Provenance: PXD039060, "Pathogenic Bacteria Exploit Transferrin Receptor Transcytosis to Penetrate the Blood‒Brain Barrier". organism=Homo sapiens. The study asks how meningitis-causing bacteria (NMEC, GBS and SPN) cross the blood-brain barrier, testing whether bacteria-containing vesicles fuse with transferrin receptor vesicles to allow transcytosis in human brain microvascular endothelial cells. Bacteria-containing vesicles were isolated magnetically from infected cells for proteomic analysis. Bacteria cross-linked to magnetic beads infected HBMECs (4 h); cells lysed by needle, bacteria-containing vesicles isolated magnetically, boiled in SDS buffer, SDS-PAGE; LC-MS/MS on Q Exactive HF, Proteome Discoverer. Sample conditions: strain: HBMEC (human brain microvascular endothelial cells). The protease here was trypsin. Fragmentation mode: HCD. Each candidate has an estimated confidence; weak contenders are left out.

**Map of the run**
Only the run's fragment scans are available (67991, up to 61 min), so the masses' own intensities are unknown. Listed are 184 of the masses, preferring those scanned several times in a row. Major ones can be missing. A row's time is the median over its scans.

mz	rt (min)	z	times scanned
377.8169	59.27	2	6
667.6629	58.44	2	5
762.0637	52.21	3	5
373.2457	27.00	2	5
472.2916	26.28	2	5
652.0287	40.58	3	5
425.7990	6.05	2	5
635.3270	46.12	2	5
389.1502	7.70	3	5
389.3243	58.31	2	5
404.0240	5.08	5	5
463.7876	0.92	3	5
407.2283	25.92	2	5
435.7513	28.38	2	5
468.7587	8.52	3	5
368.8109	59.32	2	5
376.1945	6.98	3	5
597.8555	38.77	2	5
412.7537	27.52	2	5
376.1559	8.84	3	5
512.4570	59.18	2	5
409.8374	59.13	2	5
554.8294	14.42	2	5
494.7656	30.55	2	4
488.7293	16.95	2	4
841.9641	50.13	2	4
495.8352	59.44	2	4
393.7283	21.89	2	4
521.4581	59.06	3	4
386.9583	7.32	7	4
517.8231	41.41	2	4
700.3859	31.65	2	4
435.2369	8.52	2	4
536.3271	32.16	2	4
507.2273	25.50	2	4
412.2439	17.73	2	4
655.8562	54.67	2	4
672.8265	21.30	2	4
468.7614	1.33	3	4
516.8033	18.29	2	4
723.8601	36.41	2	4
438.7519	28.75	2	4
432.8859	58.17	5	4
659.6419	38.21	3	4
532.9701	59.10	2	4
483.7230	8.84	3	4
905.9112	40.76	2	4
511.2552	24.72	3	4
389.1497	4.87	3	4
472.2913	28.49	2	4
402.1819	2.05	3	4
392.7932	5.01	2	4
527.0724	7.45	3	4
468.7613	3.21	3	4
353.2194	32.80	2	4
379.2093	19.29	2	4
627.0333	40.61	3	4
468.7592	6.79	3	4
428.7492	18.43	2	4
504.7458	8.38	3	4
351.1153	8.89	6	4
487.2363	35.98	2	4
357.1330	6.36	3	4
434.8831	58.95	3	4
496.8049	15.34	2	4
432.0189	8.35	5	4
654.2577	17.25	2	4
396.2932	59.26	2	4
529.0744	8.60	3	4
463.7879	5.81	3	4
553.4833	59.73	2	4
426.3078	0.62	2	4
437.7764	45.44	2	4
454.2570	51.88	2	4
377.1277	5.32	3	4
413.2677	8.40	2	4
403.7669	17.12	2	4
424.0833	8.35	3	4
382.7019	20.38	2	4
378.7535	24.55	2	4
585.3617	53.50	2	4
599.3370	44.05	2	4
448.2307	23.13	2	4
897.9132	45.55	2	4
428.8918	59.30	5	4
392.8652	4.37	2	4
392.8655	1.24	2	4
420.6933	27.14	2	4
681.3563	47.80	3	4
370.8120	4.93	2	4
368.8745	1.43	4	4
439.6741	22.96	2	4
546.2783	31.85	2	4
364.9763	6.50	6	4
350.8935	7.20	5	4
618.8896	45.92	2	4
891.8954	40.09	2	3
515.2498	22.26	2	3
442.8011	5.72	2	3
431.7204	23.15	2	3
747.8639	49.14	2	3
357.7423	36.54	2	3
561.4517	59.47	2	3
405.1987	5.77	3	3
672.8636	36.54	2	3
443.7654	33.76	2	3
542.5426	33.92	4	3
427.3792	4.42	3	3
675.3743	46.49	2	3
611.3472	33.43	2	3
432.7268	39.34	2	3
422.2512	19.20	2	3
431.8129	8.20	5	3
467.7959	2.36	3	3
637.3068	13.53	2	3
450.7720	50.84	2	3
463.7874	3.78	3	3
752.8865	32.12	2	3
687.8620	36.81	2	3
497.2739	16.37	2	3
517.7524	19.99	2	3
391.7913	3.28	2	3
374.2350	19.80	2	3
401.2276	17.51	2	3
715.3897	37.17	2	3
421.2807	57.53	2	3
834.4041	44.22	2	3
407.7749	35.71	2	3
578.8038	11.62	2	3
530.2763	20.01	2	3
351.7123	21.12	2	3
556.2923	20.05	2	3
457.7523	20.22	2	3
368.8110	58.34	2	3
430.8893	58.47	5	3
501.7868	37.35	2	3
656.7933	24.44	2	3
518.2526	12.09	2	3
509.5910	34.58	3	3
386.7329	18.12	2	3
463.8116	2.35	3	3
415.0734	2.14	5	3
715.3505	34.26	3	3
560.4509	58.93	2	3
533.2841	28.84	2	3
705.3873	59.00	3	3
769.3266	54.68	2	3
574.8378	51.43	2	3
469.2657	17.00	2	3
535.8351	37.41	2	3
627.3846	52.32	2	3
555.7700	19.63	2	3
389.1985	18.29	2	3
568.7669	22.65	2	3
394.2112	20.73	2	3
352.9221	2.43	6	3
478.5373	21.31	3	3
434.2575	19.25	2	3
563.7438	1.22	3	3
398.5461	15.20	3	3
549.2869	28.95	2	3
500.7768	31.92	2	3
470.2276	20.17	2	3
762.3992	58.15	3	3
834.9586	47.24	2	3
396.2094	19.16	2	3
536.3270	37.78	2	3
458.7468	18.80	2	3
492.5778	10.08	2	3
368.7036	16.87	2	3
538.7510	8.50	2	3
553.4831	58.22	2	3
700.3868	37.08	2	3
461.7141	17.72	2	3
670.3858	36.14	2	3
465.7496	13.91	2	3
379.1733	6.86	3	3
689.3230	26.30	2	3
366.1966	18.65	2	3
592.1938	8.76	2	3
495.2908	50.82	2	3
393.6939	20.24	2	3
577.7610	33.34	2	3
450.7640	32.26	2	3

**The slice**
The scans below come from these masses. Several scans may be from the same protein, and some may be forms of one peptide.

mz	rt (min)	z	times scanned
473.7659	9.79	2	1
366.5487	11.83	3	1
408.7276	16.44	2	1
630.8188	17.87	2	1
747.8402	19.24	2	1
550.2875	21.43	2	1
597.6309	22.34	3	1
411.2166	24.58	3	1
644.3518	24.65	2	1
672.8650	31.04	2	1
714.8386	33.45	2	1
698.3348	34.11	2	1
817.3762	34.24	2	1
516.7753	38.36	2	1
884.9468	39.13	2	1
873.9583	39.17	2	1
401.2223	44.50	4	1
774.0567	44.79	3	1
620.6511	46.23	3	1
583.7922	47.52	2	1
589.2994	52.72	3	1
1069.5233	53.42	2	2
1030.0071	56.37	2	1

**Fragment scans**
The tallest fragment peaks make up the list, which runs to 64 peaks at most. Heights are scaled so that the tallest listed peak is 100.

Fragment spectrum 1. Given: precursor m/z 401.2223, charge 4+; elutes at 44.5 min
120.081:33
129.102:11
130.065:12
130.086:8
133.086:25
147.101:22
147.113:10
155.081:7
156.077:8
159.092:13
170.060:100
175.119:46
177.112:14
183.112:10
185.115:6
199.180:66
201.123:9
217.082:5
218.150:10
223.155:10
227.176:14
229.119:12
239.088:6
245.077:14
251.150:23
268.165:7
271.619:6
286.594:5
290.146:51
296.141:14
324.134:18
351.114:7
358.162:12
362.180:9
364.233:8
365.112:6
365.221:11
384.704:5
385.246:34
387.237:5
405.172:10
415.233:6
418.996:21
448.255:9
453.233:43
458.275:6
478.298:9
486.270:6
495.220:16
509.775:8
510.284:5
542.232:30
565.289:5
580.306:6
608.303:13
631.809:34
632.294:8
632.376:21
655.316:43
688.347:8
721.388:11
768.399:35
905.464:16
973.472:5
Peptide: IILDEIHLLHDDR
Est. probability: 99%
Annotation:
120.081:33 n/a
129.102:11 n/a
130.065:12 n/a
130.086:8 n/a
133.086:25 n/a
147.101:22 n/a
147.113:10 n/a
155.081:7 n/a
156.077:8 n/a
159.092:13 n/a
170.060:100 n/a
175.119:46 y1
177.112:14 n/a
183.112:10 n/a
185.115:6 n/a
199.180:66 a2
201.123:9 n/a
217.082:5 n/a
218.150:10 n/a
223.155:10 n/a
227.176:14 b2
229.119:12 n/a
239.088:6 n/a
245.077:14 n/a
251.150:23 n/a
268.165:7 n/a
271.619:6 y4(2+)
286.594:5 n/a
290.146:51 y2
296.141:14 n/a
324.134:18 n/a
351.114:7 n/a
358.162:12 int(LDE)
362.180:9 n/a
364.233:8 int(IHL)
365.112:6 n/a
365.221:11 n/a
384.704:5 y6(2+)
385.246:34 n/a
387.237:5 n/a
405.172:10 y3
415.233:6 n/a
418.996:21 n/a
448.255:9 n/a
453.233:43 y7(2+)
458.275:6 n/a
478.298:9 n/a
486.270:6 n/a
495.220:16 int(DEIH)
509.775:8 y8(2+)
510.284:5 n/a
542.232:30 y4
565.289:5 y9-H2O(2+)
580.306:6 n/a
608.303:13 n/a
631.809:34 y10(2+)
632.294:8 n/a
632.376:21 n/a
655.316:43 y5
688.347:8 y11(2+)
721.388:11 n/a
768.399:35 y6
905.464:16 y7
973.472:5 n/a

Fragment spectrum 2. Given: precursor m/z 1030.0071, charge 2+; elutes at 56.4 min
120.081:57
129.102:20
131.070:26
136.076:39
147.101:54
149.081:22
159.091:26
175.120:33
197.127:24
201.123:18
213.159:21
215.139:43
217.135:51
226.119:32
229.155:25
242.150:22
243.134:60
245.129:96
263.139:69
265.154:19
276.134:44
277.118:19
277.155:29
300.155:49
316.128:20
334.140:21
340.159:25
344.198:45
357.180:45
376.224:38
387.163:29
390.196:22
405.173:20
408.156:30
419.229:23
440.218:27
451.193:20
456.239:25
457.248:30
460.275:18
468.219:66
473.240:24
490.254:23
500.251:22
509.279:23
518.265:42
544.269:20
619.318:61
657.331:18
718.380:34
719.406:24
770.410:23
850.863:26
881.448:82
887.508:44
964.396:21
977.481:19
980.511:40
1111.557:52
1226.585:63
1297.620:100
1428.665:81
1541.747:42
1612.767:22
Peptide: LEGFALMADMVYVTQSAGR
Est. probability: 99%
Annotation:
120.081:57 imm(F)
129.102:20 n/a
131.070:26 n/a
136.076:39 imm(Y)
147.101:54 n/a
149.081:22 n/a
159.091:26 n/a
175.120:33 y1
197.127:24 n/a
201.123:18 int(VT)
213.159:21 n/a
215.139:43 a2
217.135:51 n/a
226.119:32 n/a
229.155:25 n/a
242.150:22 n/a
243.134:60 b2
245.129:96 n/a
263.139:69 int(VY)
265.154:19 n/a
276.134:44 int(GFA)
277.118:19 n/a
277.155:29 n/a
300.155:49 b3
316.128:20 int(EGF-H2O)
334.140:21 int(EGF)
340.159:25 n/a
344.198:45 n/a
357.180:45 n/a
376.224:38 n/a
387.163:29 n/a
390.196:22 n/a
405.173:20 n/a
408.156:30 n/a
419.229:23 n/a
440.218:27 n/a
451.193:20 n/a
456.239:25 n/a
457.248:30 n/a
460.275:18 n/a
468.219:66 n/a
473.240:24 n/a
490.254:23 n/a
500.251:22 b5-H2O
509.279:23 n/a
518.265:42 b5
544.269:20 n/a
619.318:61 y6
657.331:18 n/a
718.380:34 y7
719.406:24 n/a
770.410:23 n/a
850.863:26 n/a
881.448:82 y8
887.508:44 n/a
964.396:21 n/a
977.481:19 n/a
980.511:40 y9
1111.557:52 y10
1226.585:63 y11
1297.620:100 y12
1428.665:81 y13
1541.747:42 b14
1612.767:22 y15

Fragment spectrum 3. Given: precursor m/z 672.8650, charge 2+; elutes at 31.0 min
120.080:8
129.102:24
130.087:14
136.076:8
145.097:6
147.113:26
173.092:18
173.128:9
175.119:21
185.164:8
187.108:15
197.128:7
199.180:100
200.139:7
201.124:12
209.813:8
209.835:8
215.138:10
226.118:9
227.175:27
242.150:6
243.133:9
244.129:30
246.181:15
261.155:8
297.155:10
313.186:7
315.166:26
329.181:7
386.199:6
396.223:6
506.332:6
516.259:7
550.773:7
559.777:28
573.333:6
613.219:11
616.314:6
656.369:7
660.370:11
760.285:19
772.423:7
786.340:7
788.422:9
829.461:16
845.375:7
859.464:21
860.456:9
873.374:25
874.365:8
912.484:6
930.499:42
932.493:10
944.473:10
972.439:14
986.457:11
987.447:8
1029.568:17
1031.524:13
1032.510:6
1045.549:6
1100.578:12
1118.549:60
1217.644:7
Peptide: LISSDGHEFIVK
Est. probability: 99%
Annotation:
120.080:8 imm(F)
129.102:24 y1-H2O
130.087:14 y1-NH3
136.076:8 n/a
145.097:6 n/a
147.113:26 y1
173.092:18 n/a
173.128:9 n/a
175.119:21 n/a
185.164:8 n/a
187.108:15 n/a
197.128:7 n/a
199.180:100 a2
200.139:7 n/a
201.124:12 n/a
209.813:8 n/a
209.835:8 n/a
215.138:10 n/a
226.118:9 n/a
227.175:27 b2
242.150:6 n/a
243.133:9 n/a
244.129:30 n/a
246.181:15 y2
261.155:8 n/a
297.155:10 n/a
313.186:7 n/a
315.166:26 n/a
329.181:7 n/a
386.199:6 n/a
396.223:6 n/a
506.332:6 y4
516.259:7 b5
550.773:7 y10-H2O(2+)
559.777:28 y10(2+)
573.333:6 n/a
613.219:11 n/a
616.314:6 y11(2+)
656.369:7 n/a
660.370:11 n/a
760.285:19 n/a
772.423:7 n/a
786.340:7 n/a
788.422:9 n/a
829.461:16 y7
845.375:7 n/a
859.464:21 n/a
860.456:9 n/a
873.374:25 n/a
874.365:8 n/a
912.484:6 n/a
930.499:42 n/a
932.493:10 n/a
944.473:10 y8
972.439:14 n/a
986.457:11 b9
987.447:8 n/a
1029.568:17 n/a
1031.524:13 y9
1032.510:6 n/a
1045.549:6 n/a
1100.578:12 n/a
1118.549:60 y10
1217.644:7 n/a

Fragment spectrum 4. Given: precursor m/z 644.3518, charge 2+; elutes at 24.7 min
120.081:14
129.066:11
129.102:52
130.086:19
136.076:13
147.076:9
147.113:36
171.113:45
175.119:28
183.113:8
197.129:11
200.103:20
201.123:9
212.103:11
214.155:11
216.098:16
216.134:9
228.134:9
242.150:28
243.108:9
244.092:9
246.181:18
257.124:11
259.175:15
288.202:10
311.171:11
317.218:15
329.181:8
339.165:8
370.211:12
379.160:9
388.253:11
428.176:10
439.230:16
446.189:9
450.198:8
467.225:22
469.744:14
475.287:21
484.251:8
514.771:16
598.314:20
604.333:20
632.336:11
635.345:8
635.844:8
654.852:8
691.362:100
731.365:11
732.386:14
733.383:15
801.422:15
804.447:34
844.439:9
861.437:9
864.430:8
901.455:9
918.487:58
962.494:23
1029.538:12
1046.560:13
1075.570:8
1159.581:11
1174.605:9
Peptide: KSDLIQDEALR
Est. probability: 90%
Annotation:
120.081:14 n/a
129.066:11 n/a
129.102:52 n/a
130.086:19 n/a
136.076:13 n/a
147.076:9 n/a
147.113:36 n/a
171.113:45 n/a
175.119:28 y1
183.113:8 n/a
197.129:11 n/a
200.103:20 n/a
201.123:9 n/a
212.103:11 n/a
214.155:11 n/a
216.098:16 n/a
216.134:9 b2
228.134:9 n/a
242.150:28 n/a
243.108:9 n/a
244.092:9 n/a
246.181:18 n/a
257.124:11 n/a
259.175:15 n/a
288.202:10 y2
311.171:11 n/a
317.218:15 n/a
329.181:8 n/a
339.165:8 n/a
370.211:12 n/a
379.160:9 n/a
388.253:11 n/a
428.176:10 n/a
439.230:16 n/a
446.189:9 n/a
450.198:8 n/a
467.225:22 n/a
469.744:14 n/a
475.287:21 n/a
484.251:8 n/a
514.771:16 n/a
598.314:20 n/a
604.333:20 n/a
632.336:11 n/a
635.345:8 precursor-H2O(2+)
635.844:8 precursor-NH3(2+)
654.852:8 n/a
691.362:100 n/a
731.365:11 y6
732.386:14 n/a
733.383:15 n/a
801.422:15 n/a
804.447:34 n/a
844.439:9 y7
861.437:9 n/a
864.430:8 n/a
901.455:9 n/a
918.487:58 n/a
962.494:23 n/a
1029.538:12 n/a
1046.560:13 n/a
1075.570:8 n/a
1159.581:11 y10
1174.605:9 n/a

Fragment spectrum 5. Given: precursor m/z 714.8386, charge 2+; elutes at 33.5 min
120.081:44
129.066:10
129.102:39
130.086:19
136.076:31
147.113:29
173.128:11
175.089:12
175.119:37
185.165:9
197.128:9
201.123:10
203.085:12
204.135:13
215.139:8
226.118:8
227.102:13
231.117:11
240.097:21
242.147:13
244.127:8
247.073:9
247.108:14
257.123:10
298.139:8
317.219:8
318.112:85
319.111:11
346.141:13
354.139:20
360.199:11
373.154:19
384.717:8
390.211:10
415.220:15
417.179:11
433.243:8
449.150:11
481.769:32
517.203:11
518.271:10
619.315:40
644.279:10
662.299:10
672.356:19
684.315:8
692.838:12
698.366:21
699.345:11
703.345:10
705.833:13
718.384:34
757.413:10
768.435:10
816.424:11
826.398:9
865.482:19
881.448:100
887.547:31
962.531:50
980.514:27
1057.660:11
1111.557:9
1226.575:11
Against scan 2, this peptide measures about 630.34 Da lighter. Shared peaks include scan 2's y1, y6, y7, y8, y9, y10 and y11.
Peptide: MADMVYVTQSAGR
Est. probability: 99%
Annotation:
120.081:44 n/a
129.066:10 n/a
129.102:39 n/a
130.086:19 n/a
136.076:31 imm(Y)
147.113:29 n/a
173.128:11 n/a
175.089:12 a2
175.119:37 y1
185.165:9 n/a
197.128:9 n/a
201.123:10 n/a
203.085:12 b2
204.135:13 n/a
215.139:8 n/a
226.118:8 n/a
227.102:13 n/a
231.117:11 n/a
240.097:21 n/a
242.147:13 n/a
244.127:8 n/a
247.073:9 n/a
247.108:14 n/a
257.123:10 n/a
298.139:8 n/a
317.219:8 n/a
318.112:85 b3
319.111:11 n/a
346.141:13 int(DMV)
354.139:20 n/a
360.199:11 n/a
373.154:19 n/a
384.717:8 n/a
390.211:10 y4
415.220:15 n/a
417.179:11 int(ADMV)
433.243:8 n/a
449.150:11 b4
481.769:32 n/a
517.203:11 n/a
518.271:10 y5
619.315:40 y6
644.279:10 n/a
662.299:10 n/a
672.356:19 n/a
684.315:8 n/a
692.838:12 n/a
698.366:21 n/a
699.345:11 n/a
703.345:10 n/a
705.833:13 precursor-H2O(2+)
718.384:34 y7
757.413:10 n/a
768.435:10 n/a
816.424:11 n/a
826.398:9 n/a
865.482:19 n/a
881.448:100 y8
887.547:31 n/a
962.531:50 n/a
980.514:27 y9
1057.660:11 n/a
1111.557:9 y10
1226.575:11 y11

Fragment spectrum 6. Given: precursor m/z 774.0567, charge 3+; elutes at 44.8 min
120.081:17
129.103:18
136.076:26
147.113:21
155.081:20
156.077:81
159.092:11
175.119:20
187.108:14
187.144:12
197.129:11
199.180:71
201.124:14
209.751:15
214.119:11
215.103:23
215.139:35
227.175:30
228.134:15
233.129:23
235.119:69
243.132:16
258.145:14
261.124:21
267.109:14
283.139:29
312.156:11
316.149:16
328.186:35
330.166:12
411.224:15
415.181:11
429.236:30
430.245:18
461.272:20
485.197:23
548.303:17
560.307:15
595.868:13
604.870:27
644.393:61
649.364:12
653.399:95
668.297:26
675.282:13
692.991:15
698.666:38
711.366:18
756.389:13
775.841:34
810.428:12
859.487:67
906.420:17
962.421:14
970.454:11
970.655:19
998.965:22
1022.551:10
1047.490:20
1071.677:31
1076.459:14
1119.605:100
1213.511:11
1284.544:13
Peptide: LLPGQSDLLVAHNTWNNYQH
Est. probability: 99%
Annotation:
120.081:17 n/a
129.103:18 n/a
136.076:26 imm(Y)
147.113:21 n/a
155.081:20 n/a
156.077:81 y1
159.092:11 imm(W)
175.119:20 n/a
187.108:14 n/a
187.144:12 n/a
197.129:11 n/a
199.180:71 a2
201.124:14 n/a
209.751:15 n/a
214.119:11 n/a
215.103:23 n/a
215.139:35 n/a
227.175:30 b2
228.134:15 n/a
233.129:23 n/a
235.119:69 n/a
243.132:16 n/a
258.145:14 n/a
261.124:21 n/a
267.109:14 y2-NH3
283.139:29 int(PGQ)
312.156:11 n/a
316.149:16 int(SDL)
328.186:35 n/a
330.166:12 n/a
411.224:15 n/a
415.181:11 n/a
429.236:30 int(SDLL)
430.245:18 n/a
461.272:20 n/a
485.197:23 int(PGQSD)
548.303:17 n/a
560.307:15 n/a
595.868:13 n/a
604.870:27 n/a
644.393:61 n/a
649.364:12 n/a
653.399:95 n/a
668.297:26 n/a
675.282:13 y5
692.991:15 n/a
698.666:38 y18(3+)
711.366:18 b7
756.389:13 n/a
775.841:34 n/a
810.428:12 n/a
859.487:67 n/a
906.420:17 y15(2+)
962.421:14 y7
970.454:11 y16(2+)
970.655:19 n/a
998.965:22 y17(2+)
1022.551:10 n/a
1047.490:20 y18(2+)
1071.677:31 n/a
1076.459:14 y8
1119.605:100 n/a
1213.511:11 y9
1284.544:13 y10

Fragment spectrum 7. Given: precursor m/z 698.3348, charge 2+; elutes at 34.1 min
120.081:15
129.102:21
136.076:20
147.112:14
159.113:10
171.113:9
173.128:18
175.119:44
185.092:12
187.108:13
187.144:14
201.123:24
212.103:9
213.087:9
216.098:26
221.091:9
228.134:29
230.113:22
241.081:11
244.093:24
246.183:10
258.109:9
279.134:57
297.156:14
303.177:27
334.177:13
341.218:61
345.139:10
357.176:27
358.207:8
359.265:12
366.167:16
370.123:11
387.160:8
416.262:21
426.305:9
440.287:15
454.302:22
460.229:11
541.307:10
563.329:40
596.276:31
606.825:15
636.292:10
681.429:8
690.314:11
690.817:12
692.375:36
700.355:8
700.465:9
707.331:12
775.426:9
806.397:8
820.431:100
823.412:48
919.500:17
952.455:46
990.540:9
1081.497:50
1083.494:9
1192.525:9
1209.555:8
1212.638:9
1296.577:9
Peptide: VSQEEMEFIQR
Est. probability: 99%
Annotation:
120.081:15 imm(F)
129.102:21 n/a
136.076:20 n/a
147.112:14 n/a
159.113:10 a2
171.113:9 n/a
173.128:18 n/a
175.119:44 y1
185.092:12 n/a
187.108:13 b2
187.144:14 n/a
201.123:24 n/a
212.103:9 n/a
213.087:9 n/a
216.098:26 n/a
221.091:9 n/a
228.134:29 n/a
230.113:22 n/a
241.081:11 n/a
244.093:24 n/a
246.183:10 n/a
258.109:9 n/a
279.134:57 n/a
297.156:14 b3-H2O
303.177:27 y2
334.177:13 n/a
341.218:61 n/a
345.139:10 int(SQE)
357.176:27 n/a
358.207:8 n/a
359.265:12 n/a
366.167:16 n/a
370.123:11 n/a
387.160:8 n/a
416.262:21 y3
426.305:9 n/a
440.287:15 n/a
454.302:22 n/a
460.229:11 n/a
541.307:10 n/a
563.329:40 y4
596.276:31 y9-H2O(2+)
606.825:15 n/a
636.292:10 n/a
681.429:8 n/a
690.314:11 n/a
690.817:12 n/a
692.375:36 y5
700.355:8 n/a
700.465:9 n/a
707.331:12 n/a
775.426:9 n/a
806.397:8 n/a
820.431:100 n/a
823.412:48 y6
919.500:17 n/a
952.455:46 y7
990.540:9 n/a
1081.497:50 y8
1083.494:9 n/a
1192.525:9 y9-NH3
1209.555:8 y9
1212.638:9 n/a
1296.577:9 y10

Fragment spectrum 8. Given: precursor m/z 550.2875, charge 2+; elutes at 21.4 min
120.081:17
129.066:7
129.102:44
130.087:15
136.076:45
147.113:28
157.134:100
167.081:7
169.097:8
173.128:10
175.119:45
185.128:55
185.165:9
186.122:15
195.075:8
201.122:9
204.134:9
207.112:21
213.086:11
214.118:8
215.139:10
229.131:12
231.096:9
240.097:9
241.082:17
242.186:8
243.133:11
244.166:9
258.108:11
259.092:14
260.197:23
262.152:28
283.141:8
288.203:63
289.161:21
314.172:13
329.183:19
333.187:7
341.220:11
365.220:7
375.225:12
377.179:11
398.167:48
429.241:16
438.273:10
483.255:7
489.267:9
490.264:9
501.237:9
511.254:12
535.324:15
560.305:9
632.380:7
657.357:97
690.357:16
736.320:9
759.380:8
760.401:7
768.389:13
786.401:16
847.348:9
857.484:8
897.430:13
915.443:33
Peptide: ALEEPANDIK
Est. probability: 99%
Annotation:
120.081:17 n/a
129.066:7 n/a
129.102:44 y1-H2O
130.087:15 y1-NH3
136.076:45 n/a
147.113:28 y1
157.134:100 a2
167.081:7 n/a
169.097:8 n/a
173.128:10 n/a
175.119:45 n/a
185.128:55 b2
185.165:9 n/a
186.122:15 n/a
195.075:8 n/a
201.122:9 n/a
204.134:9 n/a
207.112:21 n/a
213.086:11 n/a
214.118:8 n/a
215.139:10 n/a
229.131:12 n/a
231.096:9 n/a
240.097:9 n/a
241.082:17 n/a
242.186:8 y2-H2O
243.133:11 n/a
244.166:9 n/a
258.108:11 n/a
259.092:14 n/a
260.197:23 y2
262.152:28 n/a
283.141:8 int(PAN)
288.203:63 n/a
289.161:21 n/a
314.172:13 b3
329.183:19 y6(2+)
333.187:7 n/a
341.220:11 n/a
365.220:7 n/a
375.225:12 y3
377.179:11 n/a
398.167:48 int(PAND)
429.241:16 n/a
438.273:10 n/a
483.255:7 n/a
489.267:9 y4
490.264:9 n/a
501.237:9 n/a
511.254:12 int(PANDI)
535.324:15 n/a
560.305:9 y5
632.380:7 n/a
657.357:97 y6
690.357:16 n/a
736.320:9 n/a
759.380:8 n/a
760.401:7 n/a
768.389:13 y7-H2O
786.401:16 y7
847.348:9 n/a
857.484:8 n/a
897.430:13 y8-H2O
915.443:33 y8

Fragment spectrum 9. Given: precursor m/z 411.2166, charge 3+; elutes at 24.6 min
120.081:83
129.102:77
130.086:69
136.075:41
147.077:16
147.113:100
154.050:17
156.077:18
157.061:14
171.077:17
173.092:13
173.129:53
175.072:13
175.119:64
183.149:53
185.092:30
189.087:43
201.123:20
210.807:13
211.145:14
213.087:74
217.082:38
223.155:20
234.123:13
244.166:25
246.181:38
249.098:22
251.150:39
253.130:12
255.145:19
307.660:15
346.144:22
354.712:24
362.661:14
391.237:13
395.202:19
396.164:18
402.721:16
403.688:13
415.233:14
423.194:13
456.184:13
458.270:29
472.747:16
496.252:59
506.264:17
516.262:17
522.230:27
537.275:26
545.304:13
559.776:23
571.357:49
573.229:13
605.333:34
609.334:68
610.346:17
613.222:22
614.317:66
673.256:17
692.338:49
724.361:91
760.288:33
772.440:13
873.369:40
Compared with scan 3, this peptide measures about 113.09 Da lighter. The peaks in common include scan 3's y1, y2 and y10(2+). Moved by the same mass: that scan's b9 to 873.369 (b8 here).
Peptide: ISSDGHEFIVK
Est. probability: 99%
Annotation:
120.081:83 imm(F)
129.102:77 y1-H2O
130.086:69 y1-NH3
136.075:41 n/a
147.077:16 n/a
147.113:100 y1
154.050:17 n/a
156.077:18 n/a
157.061:14 n/a
171.077:17 n/a
173.092:13 n/a
173.129:53 a2
175.072:13 n/a
175.119:64 n/a
183.149:53 n/a
185.092:30 n/a
189.087:43 n/a
201.123:20 b2
210.807:13 n/a
211.145:14 n/a
213.087:74 n/a
217.082:38 n/a
223.155:20 n/a
234.123:13 n/a
244.166:25 n/a
246.181:38 y2
249.098:22 n/a
251.150:39 n/a
253.130:12 n/a
255.145:19 n/a
307.660:15 n/a
346.144:22 n/a
354.712:24 n/a
362.661:14 n/a
391.237:13 n/a
395.202:19 n/a
396.164:18 n/a
402.721:16 n/a
403.688:13 n/a
415.233:14 y7(2+)
423.194:13 n/a
456.184:13 n/a
458.270:29 n/a
472.747:16 y8(2+)
496.252:59 n/a
506.264:17 n/a
516.262:17 y9(2+)
522.230:27 n/a
537.275:26 n/a
545.304:13 n/a
559.776:23 y10(2+)
571.357:49 n/a
573.229:13 n/a
605.333:34 n/a
609.334:68 n/a
610.346:17 n/a
613.222:22 n/a
614.317:66 n/a
673.256:17 n/a
692.338:49 n/a
724.361:91 n/a
760.288:33 n/a
772.440:13 y6
873.369:40 b8

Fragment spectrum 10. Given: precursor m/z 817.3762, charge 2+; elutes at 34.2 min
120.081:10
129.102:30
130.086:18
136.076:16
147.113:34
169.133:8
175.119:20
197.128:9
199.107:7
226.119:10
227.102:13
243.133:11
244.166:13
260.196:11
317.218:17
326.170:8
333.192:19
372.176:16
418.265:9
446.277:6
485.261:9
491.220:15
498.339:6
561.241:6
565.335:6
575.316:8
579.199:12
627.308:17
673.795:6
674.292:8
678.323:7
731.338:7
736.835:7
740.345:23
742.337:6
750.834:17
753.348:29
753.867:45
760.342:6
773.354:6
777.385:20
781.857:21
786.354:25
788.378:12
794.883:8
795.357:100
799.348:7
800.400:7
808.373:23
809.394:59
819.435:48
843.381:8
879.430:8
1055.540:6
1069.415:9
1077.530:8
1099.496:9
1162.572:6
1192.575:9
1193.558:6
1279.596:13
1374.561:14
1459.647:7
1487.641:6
Peptide: AGPESDAQYQFTGIK and a sodium ion in place of a proton (+21.982 Da), position not fixed by the fragments
Est. probability: 90%
Annotation:
120.081:10 imm(F)
129.102:30 y1-H2O
130.086:18 y1-NH3
136.076:16 imm(Y)
147.113:34 y1
169.133:8 n/a
175.119:20 n/a
197.128:9 n/a
199.107:7 n/a
226.119:10 b3
227.102:13 n/a
243.133:11 n/a
244.166:13 n/a
260.196:11 y2
317.218:17 y3
326.170:8 n/a
333.192:19 n/a
372.176:16 n/a
418.265:9 y4
446.277:6 n/a
485.261:9 n/a
491.220:15 n/a
498.339:6 n/a
561.241:6 n/a
565.335:6 y5
575.316:8 n/a
579.199:12 b6
627.308:17 n/a
673.795:6 n/a
674.292:8 n/a
678.323:7 n/a
731.338:7 n/a
736.835:7 n/a
740.345:23 n/a
742.337:6 n/a
750.834:17 n/a
753.348:29 y13(2+)
753.867:45 n/a
760.342:6 n/a
773.354:6 n/a
777.385:20 n/a
781.857:21 y14(2+)
786.354:25 n/a
788.378:12 n/a
794.883:8 n/a
795.357:100 n/a
799.348:7 n/a
800.400:7 n/a
808.373:23 precursor-H2O(2+)
809.394:59 n/a
819.435:48 n/a
843.381:8 n/a
879.430:8 n/a
1055.540:6 y9
1069.415:9 b10
1077.530:8 n/a
1099.496:9 n/a
1162.572:6 n/a
1192.575:9 n/a
1193.558:6 n/a
1279.596:13 y11
1374.561:14 b13
1459.647:7 a14
1487.641:6 b14

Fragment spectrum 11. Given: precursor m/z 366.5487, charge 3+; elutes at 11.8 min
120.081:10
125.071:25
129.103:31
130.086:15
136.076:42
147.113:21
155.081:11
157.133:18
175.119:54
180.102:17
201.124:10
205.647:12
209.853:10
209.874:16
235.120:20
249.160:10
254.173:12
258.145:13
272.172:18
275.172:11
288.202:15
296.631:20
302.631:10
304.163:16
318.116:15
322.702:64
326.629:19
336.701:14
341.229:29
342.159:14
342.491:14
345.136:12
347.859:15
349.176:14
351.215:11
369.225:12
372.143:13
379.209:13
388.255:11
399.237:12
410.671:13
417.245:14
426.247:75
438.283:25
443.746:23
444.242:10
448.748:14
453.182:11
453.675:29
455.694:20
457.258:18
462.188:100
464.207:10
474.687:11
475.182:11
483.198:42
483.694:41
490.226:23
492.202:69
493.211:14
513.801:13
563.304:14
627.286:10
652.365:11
Peptide: ALRPPHGPPR
Est. probability: 99%
Annotation:
120.081:10 n/a
125.071:25 n/a
129.103:31 n/a
130.086:15 n/a
136.076:42 n/a
147.113:21 n/a
155.081:11 n/a
157.133:18 a2
175.119:54 y1
180.102:17 n/a
201.124:10 n/a
205.647:12 n/a
209.853:10 n/a
209.874:16 n/a
235.120:20 n/a
249.160:10 n/a
254.173:12 n/a
258.145:13 n/a
272.172:18 y2
275.172:11 n/a
288.202:15 n/a
296.631:20 n/a
302.631:10 n/a
304.163:16 n/a
318.116:15 n/a
322.702:64 n/a
326.629:19 n/a
336.701:14 b6(2+)
341.229:29 b3
342.159:14 n/a
342.491:14 n/a
345.136:12 n/a
347.859:15 n/a
349.176:14 n/a
351.215:11 y3-H2O
369.225:12 y3
372.143:13 n/a
379.209:13 y7(2+)
388.255:11 n/a
399.237:12 n/a
410.671:13 n/a
417.245:14 n/a
426.247:75 y4
438.283:25 b4
443.746:23 n/a
444.242:10 n/a
448.748:14 y8-NH3(2+)
453.182:11 n/a
453.675:29 n/a
455.694:20 n/a
457.258:18 y8(2+)
462.188:100 n/a
464.207:10 n/a
474.687:11 n/a
475.182:11 n/a
483.198:42 n/a
483.694:41 n/a
490.226:23 n/a
492.202:69 n/a
493.211:14 n/a
513.801:13 y9(2+)
563.304:14 y5
627.286:10 n/a
652.365:11 n/a

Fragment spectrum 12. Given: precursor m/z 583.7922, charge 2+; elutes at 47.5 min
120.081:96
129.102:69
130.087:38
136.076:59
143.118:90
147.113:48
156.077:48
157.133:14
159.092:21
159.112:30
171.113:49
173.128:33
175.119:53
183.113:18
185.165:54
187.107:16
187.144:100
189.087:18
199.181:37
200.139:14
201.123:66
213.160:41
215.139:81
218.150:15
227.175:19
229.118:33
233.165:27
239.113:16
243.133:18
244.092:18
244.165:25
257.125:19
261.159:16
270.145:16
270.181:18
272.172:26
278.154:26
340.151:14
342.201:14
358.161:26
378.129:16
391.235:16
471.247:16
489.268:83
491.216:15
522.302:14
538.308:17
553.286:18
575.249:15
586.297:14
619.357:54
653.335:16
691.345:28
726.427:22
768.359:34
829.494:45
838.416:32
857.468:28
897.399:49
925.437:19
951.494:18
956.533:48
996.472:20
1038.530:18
Peptide: GLVEDDFLMK
Est. probability: 99%
Annotation:
120.081:96 imm(F)
129.102:69 y1-H2O
130.087:38 y1-NH3
136.076:59 n/a
143.118:90 a2
147.113:48 y1
156.077:48 n/a
157.133:14 n/a
159.092:21 n/a
159.112:30 n/a
171.113:49 b2
173.128:33 n/a
175.119:53 n/a
183.113:18 n/a
185.165:54 n/a
187.107:16 n/a
187.144:100 n/a
189.087:18 n/a
199.181:37 n/a
200.139:14 n/a
201.123:66 n/a
213.160:41 n/a
215.139:81 n/a
218.150:15 n/a
227.175:19 n/a
229.118:33 n/a
233.165:27 n/a
239.113:16 n/a
243.133:18 n/a
244.092:18 n/a
244.165:25 n/a
257.125:19 n/a
261.159:16 n/a
270.145:16 n/a
270.181:18 b3
272.172:26 n/a
278.154:26 y2
340.151:14 n/a
342.201:14 int(LVE)
358.161:26 n/a
378.129:16 int(DDF)
391.235:16 y3
471.247:16 n/a
489.268:83 n/a
491.216:15 int(DDFL)
522.302:14 n/a
538.308:17 y4
553.286:18 n/a
575.249:15 n/a
586.297:14 n/a
619.357:54 n/a
653.335:16 y5
691.345:28 n/a
726.427:22 n/a
768.359:34 y6
829.494:45 n/a
838.416:32 n/a
857.468:28 n/a
897.399:49 y7
925.437:19 n/a
951.494:18 n/a
956.533:48 n/a
996.472:20 y8
1038.530:18 n/a

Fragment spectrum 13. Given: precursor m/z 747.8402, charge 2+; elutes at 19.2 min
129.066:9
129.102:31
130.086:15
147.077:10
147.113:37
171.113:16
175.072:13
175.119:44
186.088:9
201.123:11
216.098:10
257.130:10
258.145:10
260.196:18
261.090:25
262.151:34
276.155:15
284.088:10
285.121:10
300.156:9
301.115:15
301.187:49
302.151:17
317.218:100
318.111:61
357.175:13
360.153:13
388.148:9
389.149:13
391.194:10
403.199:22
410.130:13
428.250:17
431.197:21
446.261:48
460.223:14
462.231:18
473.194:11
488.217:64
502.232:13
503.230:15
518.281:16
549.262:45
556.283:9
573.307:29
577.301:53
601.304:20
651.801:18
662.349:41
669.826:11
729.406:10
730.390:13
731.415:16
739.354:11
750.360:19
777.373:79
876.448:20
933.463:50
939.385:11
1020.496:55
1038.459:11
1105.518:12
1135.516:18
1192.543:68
Peptide: SSQGDSGVDLSAESR
Est. probability: 99%
Annotation:
129.066:9 n/a
129.102:31 n/a
130.086:15 n/a
147.077:10 a2
147.113:37 n/a
171.113:16 n/a
175.072:13 b2
175.119:44 y1
186.088:9 n/a
201.123:11 n/a
216.098:10 n/a
257.130:10 n/a
258.145:10 n/a
260.196:18 n/a
261.090:25 n/a
262.151:34 y2
276.155:15 n/a
284.088:10 n/a
285.121:10 b3-H2O
300.156:9 n/a
301.115:15 int(QGD)
301.187:49 n/a
302.151:17 n/a
317.218:100 n/a
318.111:61 n/a
357.175:13 n/a
360.153:13 b4
388.148:9 int(SQGD)
389.149:13 n/a
391.194:10 y3
403.199:22 n/a
410.130:13 n/a
428.250:17 n/a
431.197:21 n/a
446.261:48 n/a
460.223:14 n/a
462.231:18 y4
473.194:11 n/a
488.217:64 n/a
502.232:13 n/a
503.230:15 n/a
518.281:16 n/a
549.262:45 y5
556.283:9 n/a
573.307:29 n/a
577.301:53 n/a
601.304:20 n/a
651.801:18 y13-H2O(2+)
662.349:41 y6
669.826:11 n/a
729.406:10 n/a
730.390:13 n/a
731.415:16 n/a
739.354:11 n/a
750.360:19 n/a
777.373:79 y7
876.448:20 y8
933.463:50 y9
939.385:11 n/a
1020.496:55 y10
1038.459:11 n/a
1105.518:12 n/a
1135.516:18 y11
1192.543:68 y12

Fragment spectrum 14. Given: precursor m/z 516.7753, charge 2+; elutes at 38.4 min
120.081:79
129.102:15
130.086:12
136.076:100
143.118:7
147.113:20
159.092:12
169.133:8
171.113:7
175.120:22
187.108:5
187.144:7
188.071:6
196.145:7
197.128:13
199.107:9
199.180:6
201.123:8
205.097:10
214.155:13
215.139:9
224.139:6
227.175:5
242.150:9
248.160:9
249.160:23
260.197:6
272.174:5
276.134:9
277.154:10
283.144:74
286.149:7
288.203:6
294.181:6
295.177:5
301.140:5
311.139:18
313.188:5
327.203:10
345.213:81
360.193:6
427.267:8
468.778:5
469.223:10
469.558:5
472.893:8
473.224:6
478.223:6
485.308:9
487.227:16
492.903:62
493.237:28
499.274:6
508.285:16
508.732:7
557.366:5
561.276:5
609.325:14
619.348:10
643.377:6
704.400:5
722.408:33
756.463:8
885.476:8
Peptide: FYLTYPTK
Est. probability: 99%
Annotation:
120.081:79 imm(F)
129.102:15 y1-H2O
130.086:12 y1-NH3
136.076:100 imm(Y)
143.118:7 n/a
147.113:20 y1
159.092:12 n/a
169.133:8 n/a
171.113:7 int(PT-CO)
175.120:22 n/a
187.108:5 n/a
187.144:7 int(LT-CO)
188.071:6 n/a
196.145:7 n/a
197.128:13 int(LT-H2O)
199.107:9 int(PT)
199.180:6 n/a
201.123:8 n/a
205.097:10 n/a
214.155:13 n/a
215.139:9 int(LT)
224.139:6 n/a
227.175:5 n/a
242.150:9 n/a
248.160:9 y2
249.160:23 int(YL-CO)
260.197:6 n/a
272.174:5 n/a
276.134:9 n/a
277.154:10 int(YL)
283.144:74 a2
286.149:7 n/a
288.203:6 n/a
294.181:6 n/a
295.177:5 n/a
301.140:5 n/a
311.139:18 b2
313.188:5 n/a
327.203:10 y3-H2O
345.213:81 y3
360.193:6 n/a
427.267:8 n/a
468.778:5 n/a
469.223:10 n/a
469.558:5 n/a
472.893:8 n/a
473.224:6 n/a
478.223:6 n/a
485.308:9 n/a
487.227:16 n/a
492.903:62 n/a
493.237:28 n/a
499.274:6 n/a
508.285:16 n/a
508.732:7 n/a
557.366:5 n/a
561.276:5 n/a
609.325:14 y5
619.348:10 n/a
643.377:6 n/a
704.400:5 y6-H2O
722.408:33 y6
756.463:8 n/a
885.476:8 y7

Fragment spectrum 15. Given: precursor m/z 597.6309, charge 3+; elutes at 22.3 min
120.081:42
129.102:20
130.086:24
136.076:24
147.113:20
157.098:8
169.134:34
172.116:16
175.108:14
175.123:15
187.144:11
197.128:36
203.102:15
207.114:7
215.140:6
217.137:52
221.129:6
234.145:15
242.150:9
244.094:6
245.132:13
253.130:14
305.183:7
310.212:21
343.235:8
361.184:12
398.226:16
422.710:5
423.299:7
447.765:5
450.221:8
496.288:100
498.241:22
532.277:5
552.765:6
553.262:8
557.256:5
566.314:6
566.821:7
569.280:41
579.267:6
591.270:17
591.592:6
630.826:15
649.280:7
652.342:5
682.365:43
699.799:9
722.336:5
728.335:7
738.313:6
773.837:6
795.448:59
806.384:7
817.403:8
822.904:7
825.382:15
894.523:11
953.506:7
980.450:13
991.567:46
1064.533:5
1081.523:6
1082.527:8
Peptide: FSVTHHYLVQESTDK
Est. probability: 90%
Annotation:
120.081:42 imm(F)
129.102:20 y1-H2O
130.086:24 y1-NH3
136.076:24 imm(Y)
147.113:20 y1
157.098:8 n/a
169.134:34 n/a
172.116:16 n/a
175.108:14 n/a
175.123:15 n/a
187.144:11 n/a
197.128:36 n/a
203.102:15 n/a
207.114:7 a2
215.140:6 n/a
217.137:52 n/a
221.129:6 n/a
234.145:15 n/a
242.150:9 n/a
244.094:6 n/a
245.132:13 n/a
253.130:14 n/a
305.183:7 n/a
310.212:21 n/a
343.235:8 n/a
361.184:12 n/a
398.226:16 n/a
422.710:5 n/a
423.299:7 n/a
447.765:5 n/a
450.221:8 y4
496.288:100 n/a
498.241:22 n/a
532.277:5 n/a
552.765:6 n/a
553.262:8 n/a
557.256:5 n/a
566.314:6 n/a
566.821:7 n/a
569.280:41 n/a
579.267:6 y5
591.270:17 n/a
591.592:6 n/a
630.826:15 n/a
649.280:7 n/a
652.342:5 n/a
682.365:43 n/a
699.799:9 n/a
722.336:5 n/a
728.335:7 n/a
738.313:6 n/a
773.837:6 n/a
795.448:59 n/a
806.384:7 y7
817.403:8 n/a
822.904:7 n/a
825.382:15 n/a
894.523:11 n/a
953.506:7 n/a
980.450:13 n/a
991.567:46 n/a
1064.533:5 y9-H2O
1081.523:6 n/a
1082.527:8 y9

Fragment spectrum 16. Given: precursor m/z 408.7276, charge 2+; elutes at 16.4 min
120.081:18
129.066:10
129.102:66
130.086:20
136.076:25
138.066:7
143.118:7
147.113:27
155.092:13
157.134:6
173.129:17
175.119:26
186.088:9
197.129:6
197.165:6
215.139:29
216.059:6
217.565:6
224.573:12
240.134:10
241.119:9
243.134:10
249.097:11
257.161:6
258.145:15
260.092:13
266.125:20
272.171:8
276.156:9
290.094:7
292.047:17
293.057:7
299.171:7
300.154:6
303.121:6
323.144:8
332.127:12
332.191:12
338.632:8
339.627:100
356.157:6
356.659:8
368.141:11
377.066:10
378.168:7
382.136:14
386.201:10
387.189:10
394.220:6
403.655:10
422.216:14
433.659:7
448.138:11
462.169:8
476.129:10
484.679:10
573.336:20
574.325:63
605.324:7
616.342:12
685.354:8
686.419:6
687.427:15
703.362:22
Peptide: LEGLQEK
Est. probability: 95%
Annotation:
120.081:18 n/a
129.066:10 n/a
129.102:66 y1-H2O
130.086:20 y1-NH3
136.076:25 n/a
138.066:7 n/a
143.118:7 n/a
147.113:27 y1
155.092:13 n/a
157.134:6 n/a
173.129:17 n/a
175.119:26 n/a
186.088:9 n/a
197.129:6 n/a
197.165:6 n/a
215.139:29 a2
216.059:6 n/a
217.565:6 n/a
224.573:12 n/a
240.134:10 n/a
241.119:9 n/a
243.134:10 b2
249.097:11 n/a
257.161:6 n/a
258.145:15 y2-H2O
260.092:13 n/a
266.125:20 n/a
272.171:8 n/a
276.156:9 y2
290.094:7 n/a
292.047:17 n/a
293.057:7 n/a
299.171:7 int(GLQ)
300.154:6 b3
303.121:6 n/a
323.144:8 n/a
332.127:12 n/a
332.191:12 n/a
338.632:8 n/a
339.627:100 n/a
356.157:6 n/a
356.659:8 n/a
368.141:11 n/a
377.066:10 n/a
378.168:7 n/a
382.136:14 n/a
386.201:10 y3-H2O
387.189:10 y3-NH3
394.220:6 n/a
403.655:10 n/a
422.216:14 n/a
433.659:7 n/a
448.138:11 n/a
462.169:8 n/a
476.129:10 n/a
484.679:10 n/a
573.336:20 n/a
574.325:63 y5
605.324:7 n/a
616.342:12 n/a
685.354:8 y6-H2O
686.419:6 n/a
687.427:15 n/a
703.362:22 y6

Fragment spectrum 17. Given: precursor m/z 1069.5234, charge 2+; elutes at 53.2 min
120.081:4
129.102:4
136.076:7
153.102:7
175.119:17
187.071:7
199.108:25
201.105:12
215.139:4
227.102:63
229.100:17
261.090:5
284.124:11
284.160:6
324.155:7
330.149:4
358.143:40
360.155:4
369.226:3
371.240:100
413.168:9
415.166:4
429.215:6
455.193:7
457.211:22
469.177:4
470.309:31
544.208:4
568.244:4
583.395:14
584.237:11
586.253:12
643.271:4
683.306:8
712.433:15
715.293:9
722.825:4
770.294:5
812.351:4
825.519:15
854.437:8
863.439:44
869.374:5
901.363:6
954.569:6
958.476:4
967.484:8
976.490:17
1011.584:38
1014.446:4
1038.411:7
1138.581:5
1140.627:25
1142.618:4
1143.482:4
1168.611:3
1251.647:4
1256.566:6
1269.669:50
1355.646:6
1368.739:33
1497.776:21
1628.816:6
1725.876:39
Peptide: GEPEPMEVEEGELEIVPVR
Est. probability: 99%
Annotation:
120.081:4 n/a
129.102:4 n/a
136.076:7 n/a
153.102:7 n/a
175.119:17 y1
187.071:7 b2
199.108:25 int(EP-CO)
201.105:12 int(PM-CO)
215.139:4 n/a
227.102:63 int(EP)
229.100:17 int(PM)
261.090:5 int(ME)
284.124:11 b3
284.160:6 n/a
324.155:7 int(PEP)
330.149:4 n/a
358.143:40 int(EPM)
360.155:4 n/a
369.226:3 n/a
371.240:100 y3
413.168:9 b4
415.166:4 n/a
429.215:6 n/a
455.193:7 int(PEPM)
457.211:22 int(PMEV)
469.177:4 n/a
470.309:31 y4
544.208:4 n/a
568.244:4 n/a
583.395:14 y5
584.237:11 int(PEPME)
586.253:12 int(PMEVE)
643.271:4 n/a
683.306:8 int(PEPMEV)
712.433:15 y6
715.293:9 int(PMEVEE)
722.825:4 n/a
770.294:5 n/a
812.351:4 n/a
825.519:15 y7
854.437:8 y15-H2O(2+)
863.439:44 y15(2+)
869.374:5 b8
901.363:6 n/a
954.569:6 y8
958.476:4 n/a
967.484:8 y17-H2O(2+)
976.490:17 y17(2+)
1011.584:38 y9
1014.446:4 n/a
1038.411:7 n/a
1138.581:5 n/a
1140.627:25 y10
1142.618:4 n/a
1143.482:4 n/a
1168.611:3 n/a
1251.647:4 y11-H2O
1256.566:6 n/a
1269.669:50 y11
1355.646:6 n/a
1368.739:33 y12
1497.776:21 y13
1628.816:6 y14
1725.876:39 y15

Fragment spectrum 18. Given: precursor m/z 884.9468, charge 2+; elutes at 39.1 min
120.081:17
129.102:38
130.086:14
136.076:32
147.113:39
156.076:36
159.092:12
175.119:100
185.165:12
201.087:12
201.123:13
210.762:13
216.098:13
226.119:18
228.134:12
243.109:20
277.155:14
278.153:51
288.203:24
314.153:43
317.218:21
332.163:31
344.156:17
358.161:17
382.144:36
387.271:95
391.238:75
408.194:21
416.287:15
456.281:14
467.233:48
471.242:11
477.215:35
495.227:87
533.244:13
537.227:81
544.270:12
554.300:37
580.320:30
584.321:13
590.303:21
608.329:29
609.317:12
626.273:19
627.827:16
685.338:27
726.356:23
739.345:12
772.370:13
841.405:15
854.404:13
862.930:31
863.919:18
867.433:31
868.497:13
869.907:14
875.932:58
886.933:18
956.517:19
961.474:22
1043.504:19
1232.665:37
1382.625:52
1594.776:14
Peptide: IAQSDYIPTQQDVLR and a sodium ion in place of a proton (+21.982 Da), position not fixed by the fragments
Est. probability: 40%
Alternative assignments: something unlisted - 60%
Annotation:
120.081:17 n/a
129.102:38 n/a
130.086:14 n/a
136.076:32 imm(Y)
147.113:39 n/a
156.076:36 n/a
159.092:12 n/a
175.119:100 y1
185.165:12 n/a
201.087:12 n/a
201.123:13 n/a
210.762:13 n/a
216.098:13 n/a
226.119:18 n/a
228.134:12 n/a
243.109:20 n/a
277.155:14 n/a
278.153:51 n/a
288.203:24 y2
314.153:43 n/a
317.218:21 n/a
332.163:31 n/a
344.156:17 n/a
358.161:17 n/a
382.144:36 n/a
387.271:95 y3
391.238:75 n/a
408.194:21 n/a
416.287:15 n/a
456.281:14 n/a
467.233:48 n/a
471.242:11 n/a
477.215:35 n/a
495.227:87 n/a
533.244:13 n/a
537.227:81 b5
544.270:12 n/a
554.300:37 n/a
580.320:30 n/a
584.321:13 n/a
590.303:21 n/a
608.329:29 y10-NH3(2+)
609.317:12 n/a
626.273:19 n/a
627.827:16 n/a
685.338:27 y11(2+)
726.356:23 n/a
739.345:12 n/a
772.370:13 n/a
841.405:15 n/a
854.404:13 n/a
862.930:31 n/a
863.919:18 n/a
867.433:31 n/a
868.497:13 n/a
869.907:14 n/a
875.932:58 precursor-H2O(2+)
886.933:18 n/a
956.517:19 y8
961.474:22 n/a
1043.504:19 n/a
1232.665:37 y10
1382.625:52 b12
1594.776:14 b14

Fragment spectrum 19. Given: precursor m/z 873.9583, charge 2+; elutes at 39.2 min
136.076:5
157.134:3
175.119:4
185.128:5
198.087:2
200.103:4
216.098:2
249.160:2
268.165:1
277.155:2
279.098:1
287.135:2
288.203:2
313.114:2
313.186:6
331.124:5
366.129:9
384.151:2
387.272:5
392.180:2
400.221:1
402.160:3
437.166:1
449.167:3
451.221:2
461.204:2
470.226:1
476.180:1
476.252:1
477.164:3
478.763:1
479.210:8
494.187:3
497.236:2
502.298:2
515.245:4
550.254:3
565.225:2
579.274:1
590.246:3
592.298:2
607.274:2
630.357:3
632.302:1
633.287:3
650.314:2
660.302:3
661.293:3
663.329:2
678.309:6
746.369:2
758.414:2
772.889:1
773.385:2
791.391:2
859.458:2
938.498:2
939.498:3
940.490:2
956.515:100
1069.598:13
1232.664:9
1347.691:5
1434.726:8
Peptide: IAQSDYIPTQQDVLR
Est. probability: 99%
Annotation:
136.076:5 imm(Y)
157.134:3 a2
175.119:4 y1
185.128:5 b2
198.087:2 int(QS-H2O)
200.103:4 int(AQ)
216.098:2 int(QS)
249.160:2 int(YI-CO)
268.165:1 n/a
277.155:2 int(YI)
279.098:1 int(DY)
287.135:2 int(AQS)
288.203:2 y2
313.114:2 int(QSD-H2O)
313.186:6 b3
331.124:5 int(QSD)
366.129:9 int(SDY)
384.151:2 n/a
387.272:5 y3
392.180:2 int(DYI)
400.221:1 b4
402.160:3 int(AQSD)
437.166:1 n/a
449.167:3 n/a
451.221:2 n/a
461.204:2 n/a
470.226:1 n/a
476.180:1 n/a
476.252:1 n/a
477.164:3 n/a
478.763:1 y8(2+)
479.210:8 int(SDYI)
494.187:3 int(QSDY)
497.236:2 b5-H2O
502.298:2 y4
515.245:4 b5
550.254:3 n/a
565.225:2 n/a
579.274:1 n/a
590.246:3 n/a
592.298:2 n/a
607.274:2 n/a
630.357:3 y5
632.302:1 n/a
633.287:3 n/a
650.314:2 a6
660.302:3 b6-H2O
661.293:3 n/a
663.329:2 n/a
678.309:6 b6
746.369:2 n/a
758.414:2 y6
772.889:1 y13-H2O(2+)
773.385:2 b7-H2O
791.391:2 b7
859.458:2 y7
938.498:2 y8-H2O
939.498:3 n/a
940.490:2 n/a
956.515:100 y8
1069.598:13 y9
1232.664:9 y10
1347.691:5 y11
1434.726:8 y12

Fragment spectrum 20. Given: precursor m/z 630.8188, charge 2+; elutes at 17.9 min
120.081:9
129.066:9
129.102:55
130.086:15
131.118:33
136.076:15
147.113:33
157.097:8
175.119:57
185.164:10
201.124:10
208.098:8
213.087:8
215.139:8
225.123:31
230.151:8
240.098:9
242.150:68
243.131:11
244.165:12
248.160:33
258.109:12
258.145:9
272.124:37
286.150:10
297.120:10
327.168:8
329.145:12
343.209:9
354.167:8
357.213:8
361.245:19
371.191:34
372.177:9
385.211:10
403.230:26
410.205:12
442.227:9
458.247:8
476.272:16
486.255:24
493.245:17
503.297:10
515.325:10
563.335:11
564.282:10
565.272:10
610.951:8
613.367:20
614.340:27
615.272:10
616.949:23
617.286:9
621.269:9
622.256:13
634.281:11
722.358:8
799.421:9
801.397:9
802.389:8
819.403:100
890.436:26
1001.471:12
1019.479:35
Peptide: LQEAPSAASQMK
Est. probability: 99%
Annotation:
120.081:9 n/a
129.066:9 n/a
129.102:55 y1-H2O
130.086:15 y1-NH3
131.118:33 n/a
136.076:15 n/a
147.113:33 y1
157.097:8 n/a
175.119:57 n/a
185.164:10 n/a
201.124:10 n/a
208.098:8 n/a
213.087:8 n/a
215.139:8 n/a
225.123:31 b2-NH3
230.151:8 n/a
240.098:9 n/a
242.150:68 b2
243.131:11 n/a
244.165:12 n/a
248.160:33 n/a
258.109:12 n/a
258.145:9 n/a
272.124:37 n/a
286.150:10 n/a
297.120:10 n/a
327.168:8 int(APSA)
329.145:12 int(QEA)
343.209:9 n/a
354.167:8 b3-NH3
357.213:8 n/a
361.245:19 n/a
371.191:34 b3
372.177:9 n/a
385.211:10 n/a
403.230:26 n/a
410.205:12 y8(2+)
442.227:9 b4
458.247:8 n/a
476.272:16 n/a
486.255:24 n/a
493.245:17 y4
503.297:10 n/a
515.325:10 n/a
563.335:11 n/a
564.282:10 y5
565.272:10 y11-H2O(2+)
610.951:8 n/a
613.367:20 n/a
614.340:27 n/a
615.272:10 n/a
616.949:23 n/a
617.286:9 n/a
621.269:9 n/a
622.256:13 n/a
634.281:11 n/a
722.358:8 y7
799.421:9 n/a
801.397:9 y8-H2O
802.389:8 y8-NH3
819.403:100 y8
890.436:26 y9
1001.471:12 y10-H2O
1019.479:35 y10

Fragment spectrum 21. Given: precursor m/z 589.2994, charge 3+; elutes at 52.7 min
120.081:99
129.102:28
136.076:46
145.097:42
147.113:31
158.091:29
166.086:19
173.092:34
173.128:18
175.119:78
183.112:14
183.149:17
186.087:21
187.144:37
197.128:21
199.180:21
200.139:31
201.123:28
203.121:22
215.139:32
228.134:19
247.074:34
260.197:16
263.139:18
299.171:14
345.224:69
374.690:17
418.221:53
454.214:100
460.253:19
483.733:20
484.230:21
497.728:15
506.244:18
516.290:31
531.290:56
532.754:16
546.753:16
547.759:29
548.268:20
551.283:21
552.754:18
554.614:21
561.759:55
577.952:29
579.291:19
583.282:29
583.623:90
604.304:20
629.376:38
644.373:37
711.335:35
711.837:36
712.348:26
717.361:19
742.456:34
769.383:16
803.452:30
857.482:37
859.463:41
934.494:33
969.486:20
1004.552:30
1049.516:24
Peptide: NALLQLTDSQIADVAR, carrying a calcium ion in place of two protons (+37.947 Da) at an undetermined site
Est. probability: 90%
Annotation:
120.081:99 n/a
129.102:28 n/a
136.076:46 n/a
145.097:42 n/a
147.113:31 n/a
158.091:29 a2
166.086:19 n/a
173.092:34 n/a
173.128:18 n/a
175.119:78 y1
183.112:14 n/a
183.149:17 n/a
186.087:21 b2
187.144:37 n/a
197.128:21 n/a
199.180:21 n/a
200.139:31 n/a
201.123:28 n/a
203.121:22 n/a
215.139:32 n/a
228.134:19 n/a
247.074:34 n/a
260.197:16 n/a
263.139:18 n/a
299.171:14 b3
345.224:69 y3
374.690:17 n/a
418.221:53 n/a
454.214:100 n/a
460.253:19 y4
483.733:20 n/a
484.230:21 n/a
497.728:15 n/a
506.244:18 n/a
516.290:31 n/a
531.290:56 y5
532.754:16 n/a
546.753:16 n/a
547.759:29 n/a
548.268:20 n/a
551.283:21 y15(3+)
552.754:18 n/a
554.614:21 n/a
561.759:55 n/a
577.952:29 n/a
579.291:19 n/a
583.282:29 n/a
583.623:90 precursor-NH3(3+)
604.304:20 n/a
629.376:38 n/a
644.373:37 y6
711.335:35 n/a
711.837:36 n/a
712.348:26 n/a
717.361:19 n/a
742.456:34 n/a
769.383:16 n/a
803.452:30 n/a
857.482:37 n/a
859.463:41 y8
934.494:33 n/a
969.486:20 n/a
1004.552:30 n/a
1049.516:24 n/a

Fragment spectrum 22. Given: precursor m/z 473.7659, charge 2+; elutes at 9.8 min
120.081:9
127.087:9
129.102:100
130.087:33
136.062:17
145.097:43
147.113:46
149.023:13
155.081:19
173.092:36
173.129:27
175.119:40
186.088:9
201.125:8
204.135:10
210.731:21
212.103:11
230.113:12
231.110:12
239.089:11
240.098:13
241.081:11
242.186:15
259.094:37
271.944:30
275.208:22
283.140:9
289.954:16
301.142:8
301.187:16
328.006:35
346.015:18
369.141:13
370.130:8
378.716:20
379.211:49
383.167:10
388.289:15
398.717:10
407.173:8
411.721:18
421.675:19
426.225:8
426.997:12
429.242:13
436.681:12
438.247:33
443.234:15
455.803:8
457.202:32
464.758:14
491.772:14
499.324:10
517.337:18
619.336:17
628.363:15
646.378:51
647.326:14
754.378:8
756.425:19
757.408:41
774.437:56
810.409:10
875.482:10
Peptide: ATQKEIEK
Est. probability: 95%
Annotation:
120.081:9 n/a
127.087:9 n/a
129.102:100 y1-H2O
130.087:33 y1-NH3
136.062:17 n/a
145.097:43 a2
147.113:46 y1
149.023:13 n/a
155.081:19 b2-H2O
173.092:36 b2
173.129:27 n/a
175.119:40 n/a
186.088:9 n/a
201.125:8 n/a
204.135:10 n/a
210.731:21 n/a
212.103:11 n/a
230.113:12 n/a
231.110:12 n/a
239.089:11 n/a
240.098:13 n/a
241.081:11 n/a
242.186:15 n/a
259.094:37 n/a
271.944:30 n/a
275.208:22 n/a
283.140:9 b3-H2O
289.954:16 n/a
301.142:8 n/a
301.187:16 n/a
328.006:35 n/a
346.015:18 n/a
369.141:13 n/a
370.130:8 n/a
378.716:20 y6-H2O(2+)
379.211:49 y6-NH3(2+)
383.167:10 n/a
388.289:15 n/a
398.717:10 n/a
407.173:8 n/a
411.721:18 n/a
421.675:19 n/a
426.225:8 n/a
426.997:12 n/a
429.242:13 b4
436.681:12 n/a
438.247:33 y7(2+)
443.234:15 n/a
455.803:8 n/a
457.202:32 n/a
464.758:14 precursor-H2O(2+)
491.772:14 n/a
499.324:10 n/a
517.337:18 n/a
619.336:17 n/a
628.363:15 y5-H2O
646.378:51 y5
647.326:14 n/a
754.378:8 n/a
756.425:19 y6-H2O
757.408:41 y6-NH3
774.437:56 y6
810.409:10 n/a
875.482:10 y7

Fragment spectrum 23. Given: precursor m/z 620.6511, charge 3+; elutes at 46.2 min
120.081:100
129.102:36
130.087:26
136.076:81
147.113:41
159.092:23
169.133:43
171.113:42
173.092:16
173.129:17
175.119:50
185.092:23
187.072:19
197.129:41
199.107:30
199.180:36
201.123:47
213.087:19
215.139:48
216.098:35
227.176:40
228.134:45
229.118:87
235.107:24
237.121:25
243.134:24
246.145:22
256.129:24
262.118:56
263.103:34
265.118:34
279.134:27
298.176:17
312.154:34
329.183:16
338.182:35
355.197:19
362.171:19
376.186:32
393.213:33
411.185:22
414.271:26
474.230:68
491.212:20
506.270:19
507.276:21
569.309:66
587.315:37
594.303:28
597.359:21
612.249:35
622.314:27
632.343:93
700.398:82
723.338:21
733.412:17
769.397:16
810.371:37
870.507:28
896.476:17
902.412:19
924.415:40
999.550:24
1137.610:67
Peptide: TPVDFYPSALHPSGLMK
Est. probability: 90%
Annotation:
120.081:100 imm(F)
129.102:36 y1-H2O
130.087:26 y1-NH3
136.076:81 imm(Y)
147.113:41 y1
159.092:23 n/a
169.133:43 n/a
171.113:42 a2
173.092:16 n/a
173.129:17 n/a
175.119:50 n/a
185.092:23 n/a
187.072:19 n/a
197.129:41 n/a
199.107:30 b2
199.180:36 n/a
201.123:47 n/a
213.087:19 n/a
215.139:48 n/a
216.098:35 n/a
227.176:40 n/a
228.134:45 n/a
229.118:87 n/a
235.107:24 n/a
237.121:25 n/a
243.134:24 n/a
246.145:22 n/a
256.129:24 int(PSA)
262.118:56 n/a
263.103:34 n/a
265.118:34 n/a
279.134:27 n/a
298.176:17 b3
312.154:34 int(PVD)
329.183:16 n/a
338.182:35 n/a
355.197:19 int(PSGL)
362.171:19 int(VDF)
376.186:32 n/a
393.213:33 n/a
411.185:22 n/a
414.271:26 n/a
474.230:68 n/a
491.212:20 n/a
506.270:19 int(PSALH)
507.276:21 n/a
569.309:66 y11(2+)
587.315:37 n/a
594.303:28 n/a
597.359:21 n/a
612.249:35 n/a
622.314:27 n/a
632.343:93 y6
700.398:82 n/a
723.338:21 b6
733.412:17 n/a
769.397:16 y7
810.371:37 n/a
870.507:28 n/a
896.476:17 n/a
902.412:19 n/a
924.415:40 n/a
999.550:24 n/a
1137.610:67 y11

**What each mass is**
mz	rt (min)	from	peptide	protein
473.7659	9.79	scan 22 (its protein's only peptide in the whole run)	ATQKEIEK	DMD (rests on one peptide)
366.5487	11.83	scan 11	ALRPPHGPPR	ESAM
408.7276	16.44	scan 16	LEGLQEK	ESAM
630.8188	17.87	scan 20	LQEAPSAASQMK	PRRC2B
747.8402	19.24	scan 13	SSQGDSGVDLSAESR	PRRC2B
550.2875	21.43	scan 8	ALEEPANDIK	ESAM
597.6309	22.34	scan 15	FSVTHHYLVQESTDK	RAB3GAP1
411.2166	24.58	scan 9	ISSDGHEFIVK	ELOC
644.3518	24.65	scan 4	KSDLIQDEALR	NSMCE2
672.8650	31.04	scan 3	LISSDGHEFIVK	ELOC
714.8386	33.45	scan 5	MADMVYVTQSAGR	SNRNP200
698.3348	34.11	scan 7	VSQEEMEFIQR	KGD4
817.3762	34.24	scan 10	AGPESDAQYQFTGIK with a sodium ion in place of a proton (+21.982 Da); the site is not settled	ATP5MK
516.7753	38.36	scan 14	FYLTYPTK	KCTD14
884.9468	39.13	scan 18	IAQSDYIPTQQDVLR and a sodium ion in place of a proton (+21.982 Da), position not fixed by the fragments (only a guess)	GNAI2, if the peptide is right
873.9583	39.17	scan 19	IAQSDYIPTQQDVLR	GNAI2
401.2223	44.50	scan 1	IILDEIHLLHDDR	SNRNP200
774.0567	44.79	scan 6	LLPGQSDLLVAHNTWNNYQH	PLBD2
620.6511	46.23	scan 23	TPVDFYPSALHPSGLMK	PRRC2B
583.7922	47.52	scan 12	GLVEDDFLMK	SBF1
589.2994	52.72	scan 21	NALLQLTDSQIADVAR plus a calcium ion in place of two protons (+37.947 Da), site not determined	SNRNP200
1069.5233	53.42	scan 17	GEPEPMEVEEGELEIVPVR	NCBP3
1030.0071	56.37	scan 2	LEGFALMADMVYVTQSAGR	SNRNP200

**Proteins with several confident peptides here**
- Scans 1, 2, 5 and 21: 4 peptides of U5 small nuclear ribonucleoprotein 200 kDa helicase (SNRNP200, O75643). These scans cover residues 612-624, 1072-1090 and 1994-2009 of its 2136 residues.
- Scans 3 and 9: 2 peptides of Elongin-C (ELOC, Q15369). These scans cover residues 21-32 of its 112 residues.
- Scans 8, 11 and 16: 3 peptides of Endothelial cell-selective adhesion molecule (ESAM, Q96AP7). These scans cover residues 113-119, 277-286 and 318-327 of its 390 residues.
- Scans 13, 20 and 23: 3 peptides of Protein PRRC2B (PRRC2B, Q5JSZ5). These scans cover residues 690-706, 1666-1680 and 2201-2212 of its 2229 residues.